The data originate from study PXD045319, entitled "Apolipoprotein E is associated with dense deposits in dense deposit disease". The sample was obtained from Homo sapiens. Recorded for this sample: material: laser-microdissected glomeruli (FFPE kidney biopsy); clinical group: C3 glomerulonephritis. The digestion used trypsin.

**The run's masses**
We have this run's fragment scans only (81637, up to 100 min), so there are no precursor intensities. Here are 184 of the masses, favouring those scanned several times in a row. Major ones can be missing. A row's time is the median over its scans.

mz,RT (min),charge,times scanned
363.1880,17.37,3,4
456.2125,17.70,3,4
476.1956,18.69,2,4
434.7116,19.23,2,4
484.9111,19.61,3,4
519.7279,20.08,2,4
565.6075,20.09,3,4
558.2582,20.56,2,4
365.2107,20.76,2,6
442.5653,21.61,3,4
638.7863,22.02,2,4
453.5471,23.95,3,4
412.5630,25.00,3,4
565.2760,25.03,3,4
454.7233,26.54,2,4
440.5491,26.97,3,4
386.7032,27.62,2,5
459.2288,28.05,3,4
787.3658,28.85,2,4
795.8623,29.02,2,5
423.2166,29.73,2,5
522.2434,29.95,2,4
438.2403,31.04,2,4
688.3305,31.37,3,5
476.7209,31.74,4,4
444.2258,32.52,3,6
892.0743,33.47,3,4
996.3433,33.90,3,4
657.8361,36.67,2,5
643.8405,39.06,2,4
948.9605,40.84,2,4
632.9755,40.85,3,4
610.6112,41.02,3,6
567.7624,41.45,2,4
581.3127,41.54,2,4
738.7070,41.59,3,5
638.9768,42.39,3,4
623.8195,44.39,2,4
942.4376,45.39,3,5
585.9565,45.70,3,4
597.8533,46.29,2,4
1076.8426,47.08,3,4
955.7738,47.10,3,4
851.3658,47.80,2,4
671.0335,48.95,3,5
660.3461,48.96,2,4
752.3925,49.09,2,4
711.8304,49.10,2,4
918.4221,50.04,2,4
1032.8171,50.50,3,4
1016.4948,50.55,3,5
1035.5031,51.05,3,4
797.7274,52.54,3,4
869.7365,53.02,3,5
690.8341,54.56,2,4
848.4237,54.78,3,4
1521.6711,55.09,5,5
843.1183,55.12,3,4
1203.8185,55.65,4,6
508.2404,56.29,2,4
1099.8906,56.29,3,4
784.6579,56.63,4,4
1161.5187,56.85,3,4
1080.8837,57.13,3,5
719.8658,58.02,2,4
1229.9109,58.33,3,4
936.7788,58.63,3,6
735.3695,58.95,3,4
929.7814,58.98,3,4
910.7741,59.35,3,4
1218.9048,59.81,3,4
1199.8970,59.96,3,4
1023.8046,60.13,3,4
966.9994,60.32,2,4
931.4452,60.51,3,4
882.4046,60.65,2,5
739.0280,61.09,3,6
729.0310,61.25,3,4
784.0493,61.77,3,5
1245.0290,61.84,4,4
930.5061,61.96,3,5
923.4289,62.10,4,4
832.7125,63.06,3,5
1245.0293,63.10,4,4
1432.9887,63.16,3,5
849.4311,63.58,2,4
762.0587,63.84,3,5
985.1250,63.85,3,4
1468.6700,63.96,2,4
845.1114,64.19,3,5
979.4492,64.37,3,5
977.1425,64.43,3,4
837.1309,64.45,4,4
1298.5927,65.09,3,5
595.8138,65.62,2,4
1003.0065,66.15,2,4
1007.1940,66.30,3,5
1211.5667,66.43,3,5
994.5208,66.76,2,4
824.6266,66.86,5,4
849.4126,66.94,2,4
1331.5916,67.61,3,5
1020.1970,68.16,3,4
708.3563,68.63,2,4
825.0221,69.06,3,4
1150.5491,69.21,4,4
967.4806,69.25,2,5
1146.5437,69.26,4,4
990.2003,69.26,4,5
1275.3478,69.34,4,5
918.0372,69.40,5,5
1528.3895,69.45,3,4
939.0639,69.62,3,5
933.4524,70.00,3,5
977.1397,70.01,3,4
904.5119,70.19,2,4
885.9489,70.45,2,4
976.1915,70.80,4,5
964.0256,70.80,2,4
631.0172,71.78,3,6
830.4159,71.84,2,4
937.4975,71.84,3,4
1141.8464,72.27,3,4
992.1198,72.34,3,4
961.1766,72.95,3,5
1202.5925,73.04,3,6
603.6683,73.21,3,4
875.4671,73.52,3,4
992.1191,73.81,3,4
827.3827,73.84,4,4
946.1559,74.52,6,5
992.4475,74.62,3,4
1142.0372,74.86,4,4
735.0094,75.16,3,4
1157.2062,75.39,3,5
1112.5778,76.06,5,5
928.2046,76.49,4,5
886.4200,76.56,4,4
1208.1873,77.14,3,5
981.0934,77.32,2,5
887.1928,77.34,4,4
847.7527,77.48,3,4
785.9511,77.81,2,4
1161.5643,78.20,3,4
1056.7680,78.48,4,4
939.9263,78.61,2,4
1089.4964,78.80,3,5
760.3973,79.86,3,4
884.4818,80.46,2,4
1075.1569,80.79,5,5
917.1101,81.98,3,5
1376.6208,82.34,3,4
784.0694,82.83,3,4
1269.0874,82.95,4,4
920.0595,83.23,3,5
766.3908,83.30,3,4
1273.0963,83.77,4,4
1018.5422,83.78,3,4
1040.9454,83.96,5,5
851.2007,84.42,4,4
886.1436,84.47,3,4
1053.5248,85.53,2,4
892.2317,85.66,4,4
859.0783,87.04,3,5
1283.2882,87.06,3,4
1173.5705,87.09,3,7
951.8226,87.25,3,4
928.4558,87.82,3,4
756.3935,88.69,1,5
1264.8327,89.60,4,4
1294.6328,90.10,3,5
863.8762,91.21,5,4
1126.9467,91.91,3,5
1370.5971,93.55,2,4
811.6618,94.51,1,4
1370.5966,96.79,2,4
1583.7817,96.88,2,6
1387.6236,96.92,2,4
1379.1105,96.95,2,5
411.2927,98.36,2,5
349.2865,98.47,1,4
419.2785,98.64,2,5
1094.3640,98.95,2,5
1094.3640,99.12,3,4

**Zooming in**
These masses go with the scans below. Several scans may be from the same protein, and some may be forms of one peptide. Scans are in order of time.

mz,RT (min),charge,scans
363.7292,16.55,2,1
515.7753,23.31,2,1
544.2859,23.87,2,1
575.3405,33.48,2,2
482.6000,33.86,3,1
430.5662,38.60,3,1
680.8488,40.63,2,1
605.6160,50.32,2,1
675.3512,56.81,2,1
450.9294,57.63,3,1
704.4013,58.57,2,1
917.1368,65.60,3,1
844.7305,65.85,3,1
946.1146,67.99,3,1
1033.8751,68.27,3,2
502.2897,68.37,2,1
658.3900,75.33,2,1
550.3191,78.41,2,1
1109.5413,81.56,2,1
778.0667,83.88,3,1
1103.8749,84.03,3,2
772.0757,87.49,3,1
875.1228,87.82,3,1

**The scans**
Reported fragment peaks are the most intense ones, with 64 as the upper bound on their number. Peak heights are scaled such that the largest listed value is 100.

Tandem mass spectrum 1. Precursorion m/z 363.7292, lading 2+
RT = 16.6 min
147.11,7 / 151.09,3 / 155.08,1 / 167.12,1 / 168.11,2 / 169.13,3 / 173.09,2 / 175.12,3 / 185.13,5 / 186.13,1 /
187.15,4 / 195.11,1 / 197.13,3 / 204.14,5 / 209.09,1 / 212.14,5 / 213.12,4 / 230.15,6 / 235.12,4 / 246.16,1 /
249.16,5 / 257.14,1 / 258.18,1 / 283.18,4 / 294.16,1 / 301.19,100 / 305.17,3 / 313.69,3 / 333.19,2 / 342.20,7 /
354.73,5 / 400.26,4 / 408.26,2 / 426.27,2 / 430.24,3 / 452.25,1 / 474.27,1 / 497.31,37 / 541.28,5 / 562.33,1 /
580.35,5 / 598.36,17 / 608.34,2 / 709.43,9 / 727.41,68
Candidate: KTPVPGK
Posterior probability: 99%
Protein: Ras-related protein Rap-1b (RAP1B, P61224) (or a close relative)
Peak identities: 147.11: y_1 | 155.08: int PG | 169.13: int PV-CO | 186.13: y_2-H2O | 197.13: int PV | 204.14: y_2 | 212.14: b_2-H2O | 213.12: b_2-NH3 | 230.15: b_2 | 249.16: y_5^2+ | 283.18: y_3-H2O | 301.19: y_3 | 354.73: precursor-H2O^2+ | 400.26: y_4 | 408.26: b_4-H2O | 426.27: b_4 | 497.31: y_5 | 580.35: b_6 | 598.36: y_6

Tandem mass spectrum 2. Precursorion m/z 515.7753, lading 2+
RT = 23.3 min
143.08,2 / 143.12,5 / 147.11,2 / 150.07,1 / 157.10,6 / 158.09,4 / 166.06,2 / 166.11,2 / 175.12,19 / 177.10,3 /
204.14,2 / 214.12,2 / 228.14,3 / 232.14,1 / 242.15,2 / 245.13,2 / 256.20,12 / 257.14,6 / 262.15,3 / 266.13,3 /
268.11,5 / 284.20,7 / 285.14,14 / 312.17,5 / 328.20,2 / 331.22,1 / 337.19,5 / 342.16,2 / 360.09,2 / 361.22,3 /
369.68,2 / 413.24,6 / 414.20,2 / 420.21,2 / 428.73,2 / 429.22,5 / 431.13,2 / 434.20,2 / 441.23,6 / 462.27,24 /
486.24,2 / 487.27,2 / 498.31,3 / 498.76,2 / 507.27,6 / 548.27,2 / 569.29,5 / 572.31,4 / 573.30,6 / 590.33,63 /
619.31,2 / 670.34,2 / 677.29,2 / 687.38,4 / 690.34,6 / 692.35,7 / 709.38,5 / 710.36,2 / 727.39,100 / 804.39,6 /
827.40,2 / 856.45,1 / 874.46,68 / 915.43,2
Candidate: GVFHQTVSR
Posterior probability: 99%
Protein: Collagen alpha-1(VI) chain (COL6A1, P12109)
Peak identities: 157.10: b_2 | 158.09: y_1-NH3 | 175.12: y_1 | 245.13: y_2-NH3 | 257.14: int FH-CO | 262.15: y_2 | 266.13: int HQ | 285.14: int FH | 361.22: y_3 | 420.21: b_8-NH3^2+ | 428.73: b_8^2+ | 429.22: y_7-NH3^2+ | 441.23: b_4 | 462.27: y_4 | 487.27: y_8^2+ | 569.29: b_5 | 572.31: y_5-H2O | 573.30: y_5-NH3 | 590.33: y_5 | 670.34: b_6 | 709.38: y_6-H2O | 710.36: y_6-NH3 | 727.39: y_6 | 874.46: y_7

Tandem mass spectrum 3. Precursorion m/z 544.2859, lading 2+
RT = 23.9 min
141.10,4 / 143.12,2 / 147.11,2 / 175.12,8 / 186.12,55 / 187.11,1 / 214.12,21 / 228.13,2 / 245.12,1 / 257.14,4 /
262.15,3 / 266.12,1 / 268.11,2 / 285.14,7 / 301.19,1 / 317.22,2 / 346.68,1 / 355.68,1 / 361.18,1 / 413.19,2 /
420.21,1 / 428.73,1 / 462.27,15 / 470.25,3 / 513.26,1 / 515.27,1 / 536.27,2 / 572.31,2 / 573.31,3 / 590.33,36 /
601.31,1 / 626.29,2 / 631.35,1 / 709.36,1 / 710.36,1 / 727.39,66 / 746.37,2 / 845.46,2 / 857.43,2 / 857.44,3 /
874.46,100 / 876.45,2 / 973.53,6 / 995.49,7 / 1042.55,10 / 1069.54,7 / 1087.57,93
Relative to scan 2, the neutral mass is about 57.02 Da heavier. The peaks in common include scan 2's y_1, y_2, y_4, y_5, y_6 and y_7. Moved by the same mass: scan 2's b_2 to 214.12.
Candidate: (+57.02)-GVFHQTVSR
Posterior probability: 85%
Other candidates: something unlisted 15%
Protein: Collagen alpha-1(VI) chain (COL6A1, P12109)
Peak identities: 175.12: y_1 | 186.12: a_2 | 187.11: int VS | 214.12: b_2 | 245.12: y_2-NH3 | 257.14: int FH-CO | 262.15: y_2 | 266.12: int HQ | 285.14: int FH | 355.68: y_6-NH3^2+ | 428.73: y_7-H2O^2+ | 462.27: y_4 | 573.31: y_5-NH3 | 590.33: y_5 | 710.36: y_6-NH3 | 727.39: y_6 | 857.43: y_7-NH3 | 874.46: y_7 | 973.53: y_8 | 1087.57: precursor

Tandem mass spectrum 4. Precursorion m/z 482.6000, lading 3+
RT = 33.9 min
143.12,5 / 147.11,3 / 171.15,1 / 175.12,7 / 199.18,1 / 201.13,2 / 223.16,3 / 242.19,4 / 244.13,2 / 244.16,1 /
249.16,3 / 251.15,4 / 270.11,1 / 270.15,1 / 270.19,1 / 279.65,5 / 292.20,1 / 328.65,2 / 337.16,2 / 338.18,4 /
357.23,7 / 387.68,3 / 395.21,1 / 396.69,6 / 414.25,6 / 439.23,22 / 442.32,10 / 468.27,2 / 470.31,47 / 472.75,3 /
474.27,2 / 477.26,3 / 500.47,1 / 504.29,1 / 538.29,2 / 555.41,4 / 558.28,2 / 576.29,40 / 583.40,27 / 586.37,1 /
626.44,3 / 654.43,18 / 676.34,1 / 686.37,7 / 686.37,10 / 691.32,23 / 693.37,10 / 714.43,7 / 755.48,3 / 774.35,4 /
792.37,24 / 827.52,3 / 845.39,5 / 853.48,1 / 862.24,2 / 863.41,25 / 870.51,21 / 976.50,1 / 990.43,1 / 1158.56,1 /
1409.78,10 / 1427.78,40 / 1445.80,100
Candidate: RLSIIATDHTYR
Posterior probability: 99%
Protein: Collagen alpha-1(VI) chain (COL6A1, P12109)
Peak identities: 175.12: y_1 | 201.13: int LS | 279.65: y_4-H2O^2+ | 292.20: b_5^2+ | 337.16: y_5-H2O^2+ | 338.18: y_2 | 357.23: b_3 | 387.68: y_6-H2O^2+ | 396.69: y_6^2+ | 439.23: y_3 | 442.32: a_4 | 470.31: b_4 | 504.29: b_9^2+ | 555.41: a_5 | 558.28: y_4-H2O | 576.29: y_4 | 583.40: b_5 | 626.44: a_6 | 654.43: b_6 | 691.32: y_5 | 755.48: b_7 | 774.35: y_6-H2O | 792.37: y_6 | 845.39: y_7-H2O | 853.48: b_8-NH3 | 863.41: y_7 | 870.51: b_8 | 976.50: y_8 | 1445.80: precursor

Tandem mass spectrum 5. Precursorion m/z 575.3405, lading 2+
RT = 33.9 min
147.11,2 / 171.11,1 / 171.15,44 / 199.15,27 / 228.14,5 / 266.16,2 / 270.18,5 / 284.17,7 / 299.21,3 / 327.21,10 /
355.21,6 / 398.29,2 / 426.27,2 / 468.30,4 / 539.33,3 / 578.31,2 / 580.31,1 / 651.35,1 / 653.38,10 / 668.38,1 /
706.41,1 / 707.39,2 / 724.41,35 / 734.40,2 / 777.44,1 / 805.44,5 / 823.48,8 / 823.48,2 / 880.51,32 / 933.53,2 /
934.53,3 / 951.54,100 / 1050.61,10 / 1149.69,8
Candidate: VVAGVANALAHK
Posterior probability: 99%
Protein: Hemoglobin subunit beta (HBB, P68871) (or a close relative)
Peak identities: 147.11: y_1 | 171.11: int VA | 171.15: a_2 | 199.15: b_2 | 228.14: int VAG | 266.16: y_2-H2O | 270.18: b_3 | 284.17: y_2 | 299.21: a_4 | 327.21: b_4 | 355.21: y_3 | 426.27: b_5 | 468.30: y_4 | 539.33: y_5 | 653.38: y_6 | 707.39: y_7-NH3 | 724.41: y_7 | 823.48: y_8 | 880.51: y_9 | 951.54: y_10 | 1050.61: y_11 | 1149.69: precursor

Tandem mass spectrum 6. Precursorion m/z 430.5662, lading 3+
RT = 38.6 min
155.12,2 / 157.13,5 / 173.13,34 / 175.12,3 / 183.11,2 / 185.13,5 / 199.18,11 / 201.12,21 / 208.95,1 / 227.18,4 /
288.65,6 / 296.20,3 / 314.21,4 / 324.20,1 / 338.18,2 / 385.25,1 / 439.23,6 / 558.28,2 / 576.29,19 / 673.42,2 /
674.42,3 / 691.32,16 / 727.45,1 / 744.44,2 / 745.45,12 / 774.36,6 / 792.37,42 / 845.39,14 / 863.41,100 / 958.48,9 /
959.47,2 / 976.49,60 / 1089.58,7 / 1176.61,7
Against scan 4, the neutral mass is about 156.10 Da lighter. The peaks in common include scan 4's y_1, y_2, y_3, y_4, y_5, y_6, y_7 and y_8. Shifted by that mass: scan 4's b_3 to 201.12 (b_2 here), b_4 to 314.21 (b_3 here).
Candidate: LSIIATDHTYR
Posterior probability: 99%
Protein: Collagen alpha-1(VI) chain (COL6A1, P12109)
Peak identities: 157.13: int IA-CO | 173.13: a_2 | 175.12: y_1 | 183.11: b_2-H2O | 185.13: int IA | 199.18: int II-CO | 201.12: b_2 | 227.18: int II | 288.65: y_4^2+ | 296.20: b_3-H2O | 314.21: b_3 | 338.18: y_2 | 385.25: int SIIA | 439.23: y_3 | 558.28: y_4-H2O | 576.29: y_4 | 691.32: y_5 | 774.36: y_6-H2O | 792.37: y_6 | 845.39: y_7-H2O | 863.41: y_7 | 958.48: y_8-H2O | 959.47: y_8-NH3 | 976.49: y_8 | 1089.58: y_9 | 1176.61: y_10

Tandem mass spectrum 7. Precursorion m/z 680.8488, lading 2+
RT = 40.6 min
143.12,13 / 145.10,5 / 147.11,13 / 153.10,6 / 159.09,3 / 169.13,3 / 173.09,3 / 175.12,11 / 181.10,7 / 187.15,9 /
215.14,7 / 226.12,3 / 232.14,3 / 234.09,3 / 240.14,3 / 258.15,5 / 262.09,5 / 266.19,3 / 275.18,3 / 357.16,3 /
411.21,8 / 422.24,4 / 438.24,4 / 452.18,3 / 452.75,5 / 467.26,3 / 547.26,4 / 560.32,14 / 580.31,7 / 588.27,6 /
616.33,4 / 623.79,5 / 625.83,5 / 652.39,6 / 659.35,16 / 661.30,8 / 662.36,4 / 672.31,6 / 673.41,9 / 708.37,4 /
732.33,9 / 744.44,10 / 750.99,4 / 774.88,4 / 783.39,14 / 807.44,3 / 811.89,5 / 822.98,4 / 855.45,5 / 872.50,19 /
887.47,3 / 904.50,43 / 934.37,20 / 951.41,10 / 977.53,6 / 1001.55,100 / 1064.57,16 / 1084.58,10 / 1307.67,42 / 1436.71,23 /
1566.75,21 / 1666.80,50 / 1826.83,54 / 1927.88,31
Candidate: EFT(-18.01)PPVQAAYQK
Posterior probability: 85%
Other candidates: something unlisted 15%
Protein: Hemoglobin subunit beta (HBB, P68871) (or a close relative)
Peak identities: 147.11: y_1 | 258.15: y_2-NH3 | 275.18: y_2 | 438.24: y_3 | 452.75: y_8^2+ | 467.26: int PVQAA | 580.31: y_5 | 616.33: y_11^2+ | 708.37: y_6 | 807.44: y_7 | 887.47: y_8-NH3 | 904.50: y_8 | 1001.55: y_9 | 1084.58: y_10

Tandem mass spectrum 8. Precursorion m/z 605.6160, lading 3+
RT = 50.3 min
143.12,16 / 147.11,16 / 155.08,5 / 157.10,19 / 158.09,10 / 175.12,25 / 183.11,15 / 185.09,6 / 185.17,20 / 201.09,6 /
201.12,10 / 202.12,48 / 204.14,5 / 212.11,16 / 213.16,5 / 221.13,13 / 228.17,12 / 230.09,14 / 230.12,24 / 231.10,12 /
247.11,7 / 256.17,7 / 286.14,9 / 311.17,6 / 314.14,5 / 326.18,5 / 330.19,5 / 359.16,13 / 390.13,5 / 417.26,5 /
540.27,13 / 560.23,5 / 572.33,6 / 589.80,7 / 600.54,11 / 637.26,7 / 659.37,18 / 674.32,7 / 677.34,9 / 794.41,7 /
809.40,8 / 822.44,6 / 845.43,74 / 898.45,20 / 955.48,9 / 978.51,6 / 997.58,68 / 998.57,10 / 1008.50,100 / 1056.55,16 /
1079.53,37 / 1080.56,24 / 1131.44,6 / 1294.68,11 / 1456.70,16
Candidate: (+57.02)-TAEYDVAYGESHLFR
Posterior probability: 75%
Other candidates: something unlisted 25%
Protein: Collagen alpha-1(VI) chain (COL6A1, P12109), if the peptide is right
Peak identities: 158.09: y_1-NH3 | 175.12: y_1 | 201.09: int AE | 202.12: a_2 | 212.11: b_2-H2O | 230.12: b_2 | 286.14: int DVA | 330.19: y_5^2+ | 359.16: b_3 | 540.27: y_9^2+ | 572.33: y_4 | 589.80: y_10^2+ | 637.26: b_5 | 659.37: y_5 | 845.43: y_7 | 1008.50: y_8 | 1079.53: y_9 | 1456.70: y_12

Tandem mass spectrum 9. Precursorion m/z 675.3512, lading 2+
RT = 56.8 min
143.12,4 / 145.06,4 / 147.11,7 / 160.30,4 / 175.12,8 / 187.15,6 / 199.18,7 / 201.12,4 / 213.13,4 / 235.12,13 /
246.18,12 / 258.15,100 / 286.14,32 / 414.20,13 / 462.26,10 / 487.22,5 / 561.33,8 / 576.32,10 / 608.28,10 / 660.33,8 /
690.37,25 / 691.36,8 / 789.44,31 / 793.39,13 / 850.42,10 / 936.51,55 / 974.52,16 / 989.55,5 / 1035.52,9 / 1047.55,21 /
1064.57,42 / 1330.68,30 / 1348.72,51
Candidate: (+57.02)-DLQFVEVTDVK
Posterior probability: 65%
Other candidates: something unlisted 35%
Protein: Fibronectin (FN1, P02751), if the peptide is right
Peak identities: 145.06: a_1 | 147.11: y_1 | 201.12: int VT | 246.18: y_2 | 258.15: a_2 | 286.14: b_2 | 414.20: b_3 | 462.26: y_4 | 561.33: y_5 | 660.33: b_5 | 690.37: y_6 | 789.44: y_7 | 936.51: y_8 | 1047.55: y_9-NH3 | 1064.57: y_9

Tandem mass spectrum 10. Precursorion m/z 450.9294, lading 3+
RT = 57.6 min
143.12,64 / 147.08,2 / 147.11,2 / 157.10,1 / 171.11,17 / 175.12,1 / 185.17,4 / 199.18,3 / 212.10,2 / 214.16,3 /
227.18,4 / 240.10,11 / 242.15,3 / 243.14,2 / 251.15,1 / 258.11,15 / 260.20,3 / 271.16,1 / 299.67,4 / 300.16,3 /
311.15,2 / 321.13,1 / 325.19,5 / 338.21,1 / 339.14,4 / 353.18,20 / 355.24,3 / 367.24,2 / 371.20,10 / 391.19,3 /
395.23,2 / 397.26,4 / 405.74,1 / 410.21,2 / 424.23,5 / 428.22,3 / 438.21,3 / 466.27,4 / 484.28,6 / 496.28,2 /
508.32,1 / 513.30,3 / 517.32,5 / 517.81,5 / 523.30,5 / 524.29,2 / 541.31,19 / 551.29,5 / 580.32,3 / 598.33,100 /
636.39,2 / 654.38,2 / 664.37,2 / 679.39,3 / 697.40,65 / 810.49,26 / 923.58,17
Candidate: GLEQLLVGGSHLK
Posterior probability: 99%
Protein: Collagen alpha-1(VI) chain (COL6A1, P12109)
Peak identities: 143.12: a_2 | 147.11: y_1 | 157.10: int VG | 171.11: b_2 | 199.18: int LL-CO | 214.16: int QL-CO | 227.18: int LL | 240.10: int EQ-H2O | 242.15: int QL | 243.14: int LE | 251.15: int HL | 258.11: int EQ | 260.20: y_2 | 271.16: y_5^2+ | 299.67: y_6^2+ | 300.16: b_3 | 339.14: int GGSH | 353.18: int LEQ-H2O | 355.24: int QLL | 371.20: int LEQ | 397.26: y_3 | 405.74: y_8^2+ | 410.21: b_4-H2O | 428.22: b_4 | 466.27: y_4-H2O | 484.28: y_4 | 513.30: a_5 | 517.32: y_10-H2O^2+ | 517.81: y_10-NH3^2+ | 523.30: y_5-H2O | 524.29: y_5-NH3 | 541.31: b_5 | 580.32: y_6-H2O | 598.33: y_6 | 636.39: b_6-H2O | 654.38: b_6 | 679.39: y_7-H2O | 697.40: y_7 | 810.49: b_8 | 923.58: y_9

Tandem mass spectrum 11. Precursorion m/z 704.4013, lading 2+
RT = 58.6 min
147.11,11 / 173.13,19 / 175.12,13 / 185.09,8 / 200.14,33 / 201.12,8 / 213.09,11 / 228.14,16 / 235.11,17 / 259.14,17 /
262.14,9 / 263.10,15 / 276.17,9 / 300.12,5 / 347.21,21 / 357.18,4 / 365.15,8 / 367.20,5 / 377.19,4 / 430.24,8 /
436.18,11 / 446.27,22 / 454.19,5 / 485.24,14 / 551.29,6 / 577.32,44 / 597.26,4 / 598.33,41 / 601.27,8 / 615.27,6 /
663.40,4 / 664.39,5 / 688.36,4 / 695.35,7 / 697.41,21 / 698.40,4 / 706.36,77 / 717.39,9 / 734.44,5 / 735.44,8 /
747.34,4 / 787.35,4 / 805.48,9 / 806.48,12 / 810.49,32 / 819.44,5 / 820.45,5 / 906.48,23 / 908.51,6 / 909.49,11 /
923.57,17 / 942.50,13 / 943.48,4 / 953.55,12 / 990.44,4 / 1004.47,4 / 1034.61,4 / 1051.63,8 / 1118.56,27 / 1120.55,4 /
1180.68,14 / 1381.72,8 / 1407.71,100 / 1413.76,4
Compared with scan 10, this peptide measures about 57.02 Da heavier. Shared peaks include that scan's y_1, y_6, y_7 and y_9. Shifted by that mass: that scan's b_2 to 228.14, b_3 to 357.18, b_4 to 485.24.
Candidate: (+57.02)-GLEQLLVGGSHLK
Posterior probability: 70%
Other candidates: something unlisted 30%
Protein: Collagen alpha-1(VI) chain (COL6A1, P12109), if the peptide is right
Peak identities: 147.11: y_1 | 200.14: a_2 | 228.14: b_2 | 357.18: b_3 | 485.24: b_4 | 598.33: y_6 | 697.41: y_7 | 810.49: b_7 | 923.57: y_9 | 1034.61: y_10-NH3 | 1051.63: y_10 | 1180.68: y_11

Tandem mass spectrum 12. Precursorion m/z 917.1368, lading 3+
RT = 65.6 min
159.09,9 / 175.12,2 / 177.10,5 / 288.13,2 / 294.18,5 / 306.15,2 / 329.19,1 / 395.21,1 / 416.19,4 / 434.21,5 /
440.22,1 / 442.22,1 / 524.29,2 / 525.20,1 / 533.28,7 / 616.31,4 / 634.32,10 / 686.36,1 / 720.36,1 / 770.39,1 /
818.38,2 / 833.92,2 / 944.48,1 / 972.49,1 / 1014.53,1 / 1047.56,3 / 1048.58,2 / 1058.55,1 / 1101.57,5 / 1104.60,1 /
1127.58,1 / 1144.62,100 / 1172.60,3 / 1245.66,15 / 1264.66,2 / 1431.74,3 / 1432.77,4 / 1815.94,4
Candidate: (+57.02)-FTQVTPTSLSAQWTPPNVQLTGYR
Posterior probability: 40%
Other candidates: something unlisted 60%
Protein: Fibronectin (FN1, P02751), if the peptide is right
Peak identities: 159.09: imm. W | 175.12: y_1 | 177.10: a_1 | 288.13: b_2-H2O | 306.15: b_2 | 395.21: y_3 | 416.19: b_3-H2O | 434.21: b_3 | 524.29: y_9^2+ | 533.28: b_4 | 616.31: b_5-H2O | 634.32: b_5 | 1014.53: b_9-H2O | 1047.56: y_9 | 1058.55: y_19^2+ | 1101.57: b_10-H2O | 1127.58: y_10-NH3 | 1144.62: y_10 | 1172.60: b_11-H2O | 1245.66: y_11 | 1264.66: y_23-NH3^2+ | 1431.74: y_12

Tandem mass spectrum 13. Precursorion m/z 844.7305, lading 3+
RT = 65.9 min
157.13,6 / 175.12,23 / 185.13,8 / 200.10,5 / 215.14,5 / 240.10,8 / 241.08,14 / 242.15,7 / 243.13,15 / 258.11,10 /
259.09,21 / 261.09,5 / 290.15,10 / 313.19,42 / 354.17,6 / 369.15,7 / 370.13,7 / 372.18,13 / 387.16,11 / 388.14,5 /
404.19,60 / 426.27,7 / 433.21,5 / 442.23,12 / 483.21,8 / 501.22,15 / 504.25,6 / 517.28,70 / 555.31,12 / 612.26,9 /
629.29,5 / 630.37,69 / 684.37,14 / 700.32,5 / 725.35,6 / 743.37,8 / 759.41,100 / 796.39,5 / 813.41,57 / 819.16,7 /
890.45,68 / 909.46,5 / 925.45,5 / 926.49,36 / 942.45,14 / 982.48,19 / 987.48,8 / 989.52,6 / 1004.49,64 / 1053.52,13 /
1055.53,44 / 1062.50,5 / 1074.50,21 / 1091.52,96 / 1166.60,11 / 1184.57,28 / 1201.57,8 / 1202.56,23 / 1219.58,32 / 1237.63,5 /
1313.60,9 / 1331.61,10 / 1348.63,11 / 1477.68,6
Candidate: IAQLEEELEEEQSNMELLNDR
Posterior probability: 99%
Protein: Myosin-10 (MYH10, P35580)
Peak identities: 157.13: a_2 | 175.12: y_1 | 185.13: b_2 | 200.10: int AQ | 215.14: int LE-CO | 240.10: int EQ-H2O | 241.08: int EE-H2O | 242.15: int QL | 243.13: int LE | 258.11: int EQ | 259.09: int EE | 261.09: int ME | 290.15: y_2 | 313.19: b_3 | 370.13: int EEE-H2O | 372.18: int LEE | 387.16: y_3-NH3 | 388.14: int EEE | 404.19: y_3 | 426.27: b_4 | 442.23: int AQLE | 501.22: int LEEE | 517.28: y_4 | 555.31: b_5 | 630.37: y_5 | 684.37: b_6 | 759.41: y_6 | 796.39: b_7-NH3 | 813.41: b_7 | 890.45: y_7 | 909.46: b_8-NH3 | 926.49: b_8 | 1004.49: y_8 | 1055.53: b_9 | 1074.50: y_9-NH3 | 1091.52: y_9 | 1184.57: b_10 | 1201.57: y_10-H2O | 1202.56: y_10-NH3 | 1219.58: y_10 | 1313.60: b_11 | 1331.61: y_11-NH3 | 1348.63: y_11 | 1477.68: y_12

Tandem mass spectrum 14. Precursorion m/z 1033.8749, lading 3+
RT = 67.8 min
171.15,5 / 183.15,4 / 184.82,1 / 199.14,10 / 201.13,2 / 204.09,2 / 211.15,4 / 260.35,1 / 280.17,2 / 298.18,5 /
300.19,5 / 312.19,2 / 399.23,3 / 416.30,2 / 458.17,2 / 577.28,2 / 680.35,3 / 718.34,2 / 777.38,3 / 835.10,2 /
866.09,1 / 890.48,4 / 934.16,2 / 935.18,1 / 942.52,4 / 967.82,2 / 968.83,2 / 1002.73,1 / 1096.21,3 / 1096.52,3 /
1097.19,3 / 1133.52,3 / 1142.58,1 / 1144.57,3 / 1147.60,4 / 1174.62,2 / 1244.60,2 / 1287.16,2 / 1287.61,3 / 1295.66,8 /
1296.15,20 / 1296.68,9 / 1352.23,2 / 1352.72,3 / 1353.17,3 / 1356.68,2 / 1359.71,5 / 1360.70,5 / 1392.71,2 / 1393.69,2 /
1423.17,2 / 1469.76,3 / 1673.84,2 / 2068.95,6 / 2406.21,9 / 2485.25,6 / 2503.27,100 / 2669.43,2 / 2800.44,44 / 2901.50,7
Candidate: VVTPLSPPTNLH(+57.02)LEANPDTGVLTVSWER
Posterior probability: 35%
Other candidates: something unlisted 65%
Protein: Fibronectin (FN1, P02751), if the peptide is right
Peak identities: 171.15: a_2 | 183.15: int PL-CO | 199.14: b_2 | 201.13: int VT | 211.15: int PL | 280.17: int VTP-H2O | 298.18: int VTP | 300.19: b_3 | 312.19: int TPL | 399.23: int TPLS | 577.28: y_4 | 680.35: y_12^2+ | 777.38: y_6 | 890.48: y_7 | 934.16: y_25^3+ | 1147.60: y_10 | 1287.16: y_23-NH3^2+ | 1295.66: y_23^2+ | 1359.71: y_12 | 1673.84: y_15 | 2406.21: y_21 | 2485.25: y_22-H2O | 2503.27: y_22 | 2800.44: y_25 | 2901.50: y_26

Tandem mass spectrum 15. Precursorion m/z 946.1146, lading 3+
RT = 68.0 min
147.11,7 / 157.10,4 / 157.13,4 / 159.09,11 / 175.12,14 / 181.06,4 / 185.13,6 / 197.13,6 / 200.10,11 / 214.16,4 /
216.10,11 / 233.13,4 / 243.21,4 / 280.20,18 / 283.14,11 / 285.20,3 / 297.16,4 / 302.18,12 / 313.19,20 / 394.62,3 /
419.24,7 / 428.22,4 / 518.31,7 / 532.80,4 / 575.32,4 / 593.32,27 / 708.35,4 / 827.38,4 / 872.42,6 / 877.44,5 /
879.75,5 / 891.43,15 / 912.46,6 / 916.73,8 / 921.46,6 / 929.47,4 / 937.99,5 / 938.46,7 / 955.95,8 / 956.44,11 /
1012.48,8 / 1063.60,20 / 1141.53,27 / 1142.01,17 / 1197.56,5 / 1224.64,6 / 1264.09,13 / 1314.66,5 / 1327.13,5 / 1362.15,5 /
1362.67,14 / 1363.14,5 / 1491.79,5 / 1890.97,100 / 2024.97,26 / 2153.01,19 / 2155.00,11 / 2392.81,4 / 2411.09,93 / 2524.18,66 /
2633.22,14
Compared with scan 13, this peptide measures about 304.15 Da heavier. The peaks in common include scan 13's b_2, b_3 and y_1. Shifted by that mass: that scan's y_3 to 708.35 (y_5 here).
Candidate: IAQLEEELEEEQSNMELLN(+0.98)DRFR
Posterior probability: 98%
Protein: Myosin-10 (MYH10, P35580)
Peak identities: 157.13: a_2 | 175.12: y_1 | 185.13: b_2 | 285.20: a_3 | 297.16: y_4^2+ | 313.19: b_3 | 575.32: y_4-H2O | 593.32: y_4 | 708.35: y_5 | 891.43: y_14^2+ | 955.95: y_15^2+ | 1012.48: y_16^2+ | 1141.53: y_18^2+ | 1362.15: y_22^2+ | 2153.01: y_17 | 2411.09: y_19 | 2524.18: y_20

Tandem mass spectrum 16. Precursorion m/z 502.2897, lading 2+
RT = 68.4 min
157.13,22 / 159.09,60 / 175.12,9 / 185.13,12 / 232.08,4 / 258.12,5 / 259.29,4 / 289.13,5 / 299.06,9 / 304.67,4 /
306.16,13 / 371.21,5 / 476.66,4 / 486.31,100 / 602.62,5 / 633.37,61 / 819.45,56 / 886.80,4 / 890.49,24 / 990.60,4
Candidate: LAWFPLTR
Posterior probability: 99%
Protein: Dysferlin (DYSF, O75923)
Peak identities: 157.13: a_2 | 159.09: imm. W | 175.12: y_1 | 185.13: b_2 | 258.12: int AW | 371.21: b_3 | 486.31: y_4 | 633.37: y_5 | 819.45: y_6 | 890.49: y_7

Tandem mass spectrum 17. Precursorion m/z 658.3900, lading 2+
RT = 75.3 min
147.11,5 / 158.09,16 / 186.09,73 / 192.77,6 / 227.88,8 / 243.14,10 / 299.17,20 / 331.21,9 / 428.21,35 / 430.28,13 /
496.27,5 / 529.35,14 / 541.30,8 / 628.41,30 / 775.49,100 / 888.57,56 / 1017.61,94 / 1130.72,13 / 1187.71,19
Candidate: (+57.02)-AGIEIFVVVVGR
Posterior probability: 90%
Protein: Collagen alpha-1(VI) chain (COL6A1, P12109)
Peak identities: 158.09: a_2 | 186.09: b_2 | 243.14: int IE | 299.17: b_3 | 331.21: y_3 | 428.21: b_4 | 430.28: y_4 | 529.35: y_5 | 541.30: b_5 | 628.41: y_6 | 775.49: y_7 | 888.57: y_8 | 1017.61: y_9 | 1187.71: y_11

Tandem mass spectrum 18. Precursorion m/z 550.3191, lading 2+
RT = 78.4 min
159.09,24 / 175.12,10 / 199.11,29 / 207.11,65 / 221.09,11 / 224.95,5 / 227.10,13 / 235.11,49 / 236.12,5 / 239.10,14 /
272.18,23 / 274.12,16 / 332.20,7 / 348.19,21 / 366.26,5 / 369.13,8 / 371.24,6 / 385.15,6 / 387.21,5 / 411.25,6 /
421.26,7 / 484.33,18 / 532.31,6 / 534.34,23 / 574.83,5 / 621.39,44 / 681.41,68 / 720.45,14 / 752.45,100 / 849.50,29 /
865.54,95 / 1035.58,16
Candidate: AYLAFLFVR
Posterior probability: 99%
Protein: Carbohydrate sulfotransferase 13 (CHST13, Q8NET6)
Peak identities: 175.12: y_1 | 207.11: a_2 | 235.11: b_2 | 348.19: b_3 | 421.26: y_3 | 534.34: y_4 | 681.41: y_5 | 752.45: y_6 | 865.54: y_7

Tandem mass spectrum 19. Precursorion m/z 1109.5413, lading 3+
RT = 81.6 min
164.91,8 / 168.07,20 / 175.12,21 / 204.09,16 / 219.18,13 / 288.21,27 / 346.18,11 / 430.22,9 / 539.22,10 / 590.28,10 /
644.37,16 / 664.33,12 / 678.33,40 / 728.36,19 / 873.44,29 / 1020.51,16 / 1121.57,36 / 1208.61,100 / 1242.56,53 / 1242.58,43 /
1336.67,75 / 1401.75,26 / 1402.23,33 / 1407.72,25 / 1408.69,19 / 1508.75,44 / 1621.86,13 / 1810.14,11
Candidate: DLYM(+15.99)KN(+0.98)GQGFALVYSITAQSTFNDLQDLR selected as M+1
Posterior probability: 85%
Other candidates: something unlisted 15%
Protein: Ras-related protein Rap-1b (RAP1B, P61224) (or a close relative)
Peak identities: 175.12: y_1 | 288.21: y_2 | 539.22: b_4 | 644.37: y_5 | 678.33: b_12^2+ | 873.44: y_7 | 1020.51: y_8 | 1121.57: y_9 | 1208.61: y_10 | 1242.56: b_11 | 1336.67: y_11 | 1407.72: y_12 | 1508.75: y_13 | 1621.86: y_14

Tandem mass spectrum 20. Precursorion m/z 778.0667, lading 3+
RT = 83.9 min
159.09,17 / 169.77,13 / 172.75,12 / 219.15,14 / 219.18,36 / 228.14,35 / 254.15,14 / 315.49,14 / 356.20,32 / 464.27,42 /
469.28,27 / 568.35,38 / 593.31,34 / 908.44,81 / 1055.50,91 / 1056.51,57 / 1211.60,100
Candidate: AK(+27.99)QIVWNGPVGVFEWEAFAR
Posterior probability: 35%
Other candidates: (+27.99)-AKQIVWNGPVGVFEWEAFAR 5%; something unlisted 60%
Protein: Phosphoglycerate kinase 1 (PGK1, P00558), if the peptide is right
Peak identities for the first candidate: 159.09: imm. W | 228.14: b_2 | 254.15: int GPV | 356.20: b_3 | 464.27: y_4 | 469.28: b_4 | 568.35: b_5 | 593.31: y_5 | 908.44: y_7 | 1055.50: y_8 | 1211.60: y_10

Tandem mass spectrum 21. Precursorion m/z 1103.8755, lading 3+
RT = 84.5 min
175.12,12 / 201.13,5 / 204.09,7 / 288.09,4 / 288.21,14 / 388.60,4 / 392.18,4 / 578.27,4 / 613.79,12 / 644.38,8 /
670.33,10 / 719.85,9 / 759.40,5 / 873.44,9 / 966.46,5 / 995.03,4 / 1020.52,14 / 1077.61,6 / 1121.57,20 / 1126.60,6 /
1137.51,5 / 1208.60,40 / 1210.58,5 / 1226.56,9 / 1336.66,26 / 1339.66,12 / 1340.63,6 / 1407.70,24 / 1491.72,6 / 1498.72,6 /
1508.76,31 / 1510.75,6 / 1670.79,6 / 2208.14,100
Candidate: DLYMKN(+0.98)GQGFALVYSITAQSTFNDLQDLR
Posterior probability: 80%
Other candidates: DLYMKNGQ(+0.98)GFALVYSITAQSTFNDLQDLR 5%
Protein: Ras-related protein Rap-1b (RAP1B, P61224) (or a close relative)
Peak identities for the first candidate: 175.12: y_1 | 201.13: a_2 | 288.21: y_2 | 392.18: b_3 | 578.27: b_10^2+ | 613.79: b_11^2+ | 644.38: y_5 | 670.33: b_12^2+ | 719.85: b_13^2+ | 759.40: y_6 | 873.44: y_7 | 1020.52: y_8 | 1121.57: y_9 | 1137.51: b_10-H2O | 1208.60: y_10 | 1210.58: b_22-NH3^2+ | 1226.56: b_11 | 1336.66: y_11 | 1339.66: b_12 | 1407.70: y_12 | 1491.72: y_13-NH3 | 1508.76: y_13 | 1670.79: b_15-H2O

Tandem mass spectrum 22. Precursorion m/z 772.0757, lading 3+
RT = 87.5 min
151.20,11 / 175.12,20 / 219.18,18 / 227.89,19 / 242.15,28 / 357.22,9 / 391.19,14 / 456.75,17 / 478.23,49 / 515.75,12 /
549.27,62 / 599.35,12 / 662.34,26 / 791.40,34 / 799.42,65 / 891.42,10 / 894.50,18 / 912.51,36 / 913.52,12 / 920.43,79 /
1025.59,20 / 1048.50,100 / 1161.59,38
Candidate: LK(+27.99)SLEAEILQLQEELASSER
Posterior probability: 45%
Other candidates: (+27.99)-LKSLEAEILQLQEELASSER 35%; LKS(+27.99)LEAEILQLQEELASSER 10%
Protein: Myosin-10 (MYH10, P35580)
Peak identities for the first candidate: 175.12: y_1 | 242.15: int LQ | 357.22: b_3 | 391.19: y_3 | 456.75: b_8^2+ | 478.23: y_4 | 515.75: y_9-H2O^2+ | 549.27: y_5 | 599.35: b_5 | 662.34: y_6 | 791.40: y_7 | 799.42: b_7 | 894.50: b_8-H2O | 912.51: b_8 | 920.43: y_8 | 1025.59: b_9 | 1048.50: y_9 | 1161.59: y_10

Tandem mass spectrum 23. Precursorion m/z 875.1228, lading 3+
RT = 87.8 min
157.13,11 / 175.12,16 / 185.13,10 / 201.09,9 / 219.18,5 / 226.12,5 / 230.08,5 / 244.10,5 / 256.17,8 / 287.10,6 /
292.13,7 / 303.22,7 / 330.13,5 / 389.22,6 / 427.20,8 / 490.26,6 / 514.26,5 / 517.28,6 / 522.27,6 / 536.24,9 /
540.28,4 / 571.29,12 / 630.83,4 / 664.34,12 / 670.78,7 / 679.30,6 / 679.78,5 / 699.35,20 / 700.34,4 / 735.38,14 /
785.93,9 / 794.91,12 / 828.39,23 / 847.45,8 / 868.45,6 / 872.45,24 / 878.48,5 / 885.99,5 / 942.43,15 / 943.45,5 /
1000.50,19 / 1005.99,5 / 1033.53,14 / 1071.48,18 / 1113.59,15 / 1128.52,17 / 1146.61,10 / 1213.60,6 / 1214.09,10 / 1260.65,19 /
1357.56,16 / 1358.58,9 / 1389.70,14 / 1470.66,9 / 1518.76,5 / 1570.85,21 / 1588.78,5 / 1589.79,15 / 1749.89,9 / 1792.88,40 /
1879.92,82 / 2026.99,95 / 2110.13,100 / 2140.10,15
Candidate: ALAEEPQNSLPDIVIWMLQGDKR
Posterior probability: 90%
Protein: Dysferlin (DYSF, O75923)
Peak identities: 157.13: a_2 | 175.12: y_1 | 185.13: b_2 | 256.17: b_3 | 303.22: y_2 | 330.13: int AEE | 427.20: int PQNS | 514.26: b_5 | 517.28: y_8^2+ | 540.28: int PQNSL | 785.93: y_13^2+ | 847.45: y_7 | 885.99: y_15^2+ | 1033.53: y_8 | 1146.61: y_9 | 1570.85: y_13 | 2110.13: y_18

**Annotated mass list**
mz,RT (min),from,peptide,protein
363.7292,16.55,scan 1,KTPVPGK,RAP1B (or a close relative)
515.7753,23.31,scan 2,GVFHQTVSR,COL6A1
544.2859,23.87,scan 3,(+57.02)-GVFHQTVSR,COL6A1
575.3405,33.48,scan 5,VVAGVANALAHK,HBB (or a close relative)
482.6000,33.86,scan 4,RLSIIATDHTYR,COL6A1
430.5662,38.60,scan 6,LSIIATDHTYR,COL6A1
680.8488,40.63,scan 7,EFT(-18.01)PPVQAAYQK,HBB (or a close relative)
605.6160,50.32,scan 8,(+57.02)-TAEYDVAYGESHLFR (uncertain),"COL6A1, if the peptide is right"
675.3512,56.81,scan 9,(+57.02)-DLQFVEVTDVK (uncertain),"FN1, if the peptide is right"
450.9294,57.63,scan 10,GLEQLLVGGSHLK,COL6A1
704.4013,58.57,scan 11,(+57.02)-GLEQLLVGGSHLK (uncertain),"COL6A1, if the peptide is right"
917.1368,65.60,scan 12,(+57.02)-FTQVTPTSLSAQWTPPNVQLTGYR (only a guess),"FN1, if the peptide is right"
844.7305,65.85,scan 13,IAQLEEELEEEQSNMELLNDR,MYH10
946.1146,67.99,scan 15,IAQLEEELEEEQSNMELLN(+0.98)DRFR,MYH10
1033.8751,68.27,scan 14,VVTPLSPPTNLH(+57.02)LEANPDTGVLTVSWER (only a guess),"FN1, if the peptide is right"
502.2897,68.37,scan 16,LAWFPLTR,DYSF
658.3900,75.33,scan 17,(+57.02)-AGIEIFVVVVGR,COL6A1
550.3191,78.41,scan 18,AYLAFLFVR,CHST13
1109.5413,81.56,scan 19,DLYM(+15.99)KN(+0.98)GQGFALVYSITAQSTFNDLQDLR selected as M+1,RAP1B (or a close relative)
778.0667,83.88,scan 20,AK(+27.99)QIVWNGPVGVFEWEAFAR (only a guess),"PGK1, if the peptide is right"
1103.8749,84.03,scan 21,DLYMKN(+0.98)GQGFALVYSITAQSTFNDLQDLR (site uncertain),RAP1B (or a close relative)
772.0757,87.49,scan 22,LK(+27.99)SLEAEILQLQEELASSER (site uncertain),MYH10
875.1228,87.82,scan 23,ALAEEPQNSLPDIVIWMLQGDKR,DYSF

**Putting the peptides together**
- Scans 1, 19 and 21: 2 peptides of Ras-related protein Rap-1b (RAP1B, P61224). These scans cover residues 69-97 and 168-174 of its 184 residues. Each could also come from a close relative.
- Scans 2, 3, 4, 6, 10 and 17: 5 peptides of Collagen alpha-1(VI) chain (COL6A1, P12109). These scans cover residues 136-148, 199-210, 965-976 and 1015-1023 of its 1028 residues. Scans 8 and 11 may belong here too.
- Scans 5 and 7: 2 peptides of Hemoglobin subunit beta (HBB, P68871). These scans cover residues 122-145 of its 147 residues. 1 of the peptides could also come from a close relative.
- Scans 13, 15 and 22: 3 peptides of Myosin-10 (MYH10, P35580). These scans cover residues 1682-1701 and 1738-1760 of its 1976 residues.
- Scans 16 and 23: 2 peptides of Dysferlin (DYSF, O75923). These scans cover residues 781-803 and 1255-1262 of its 2080 residues.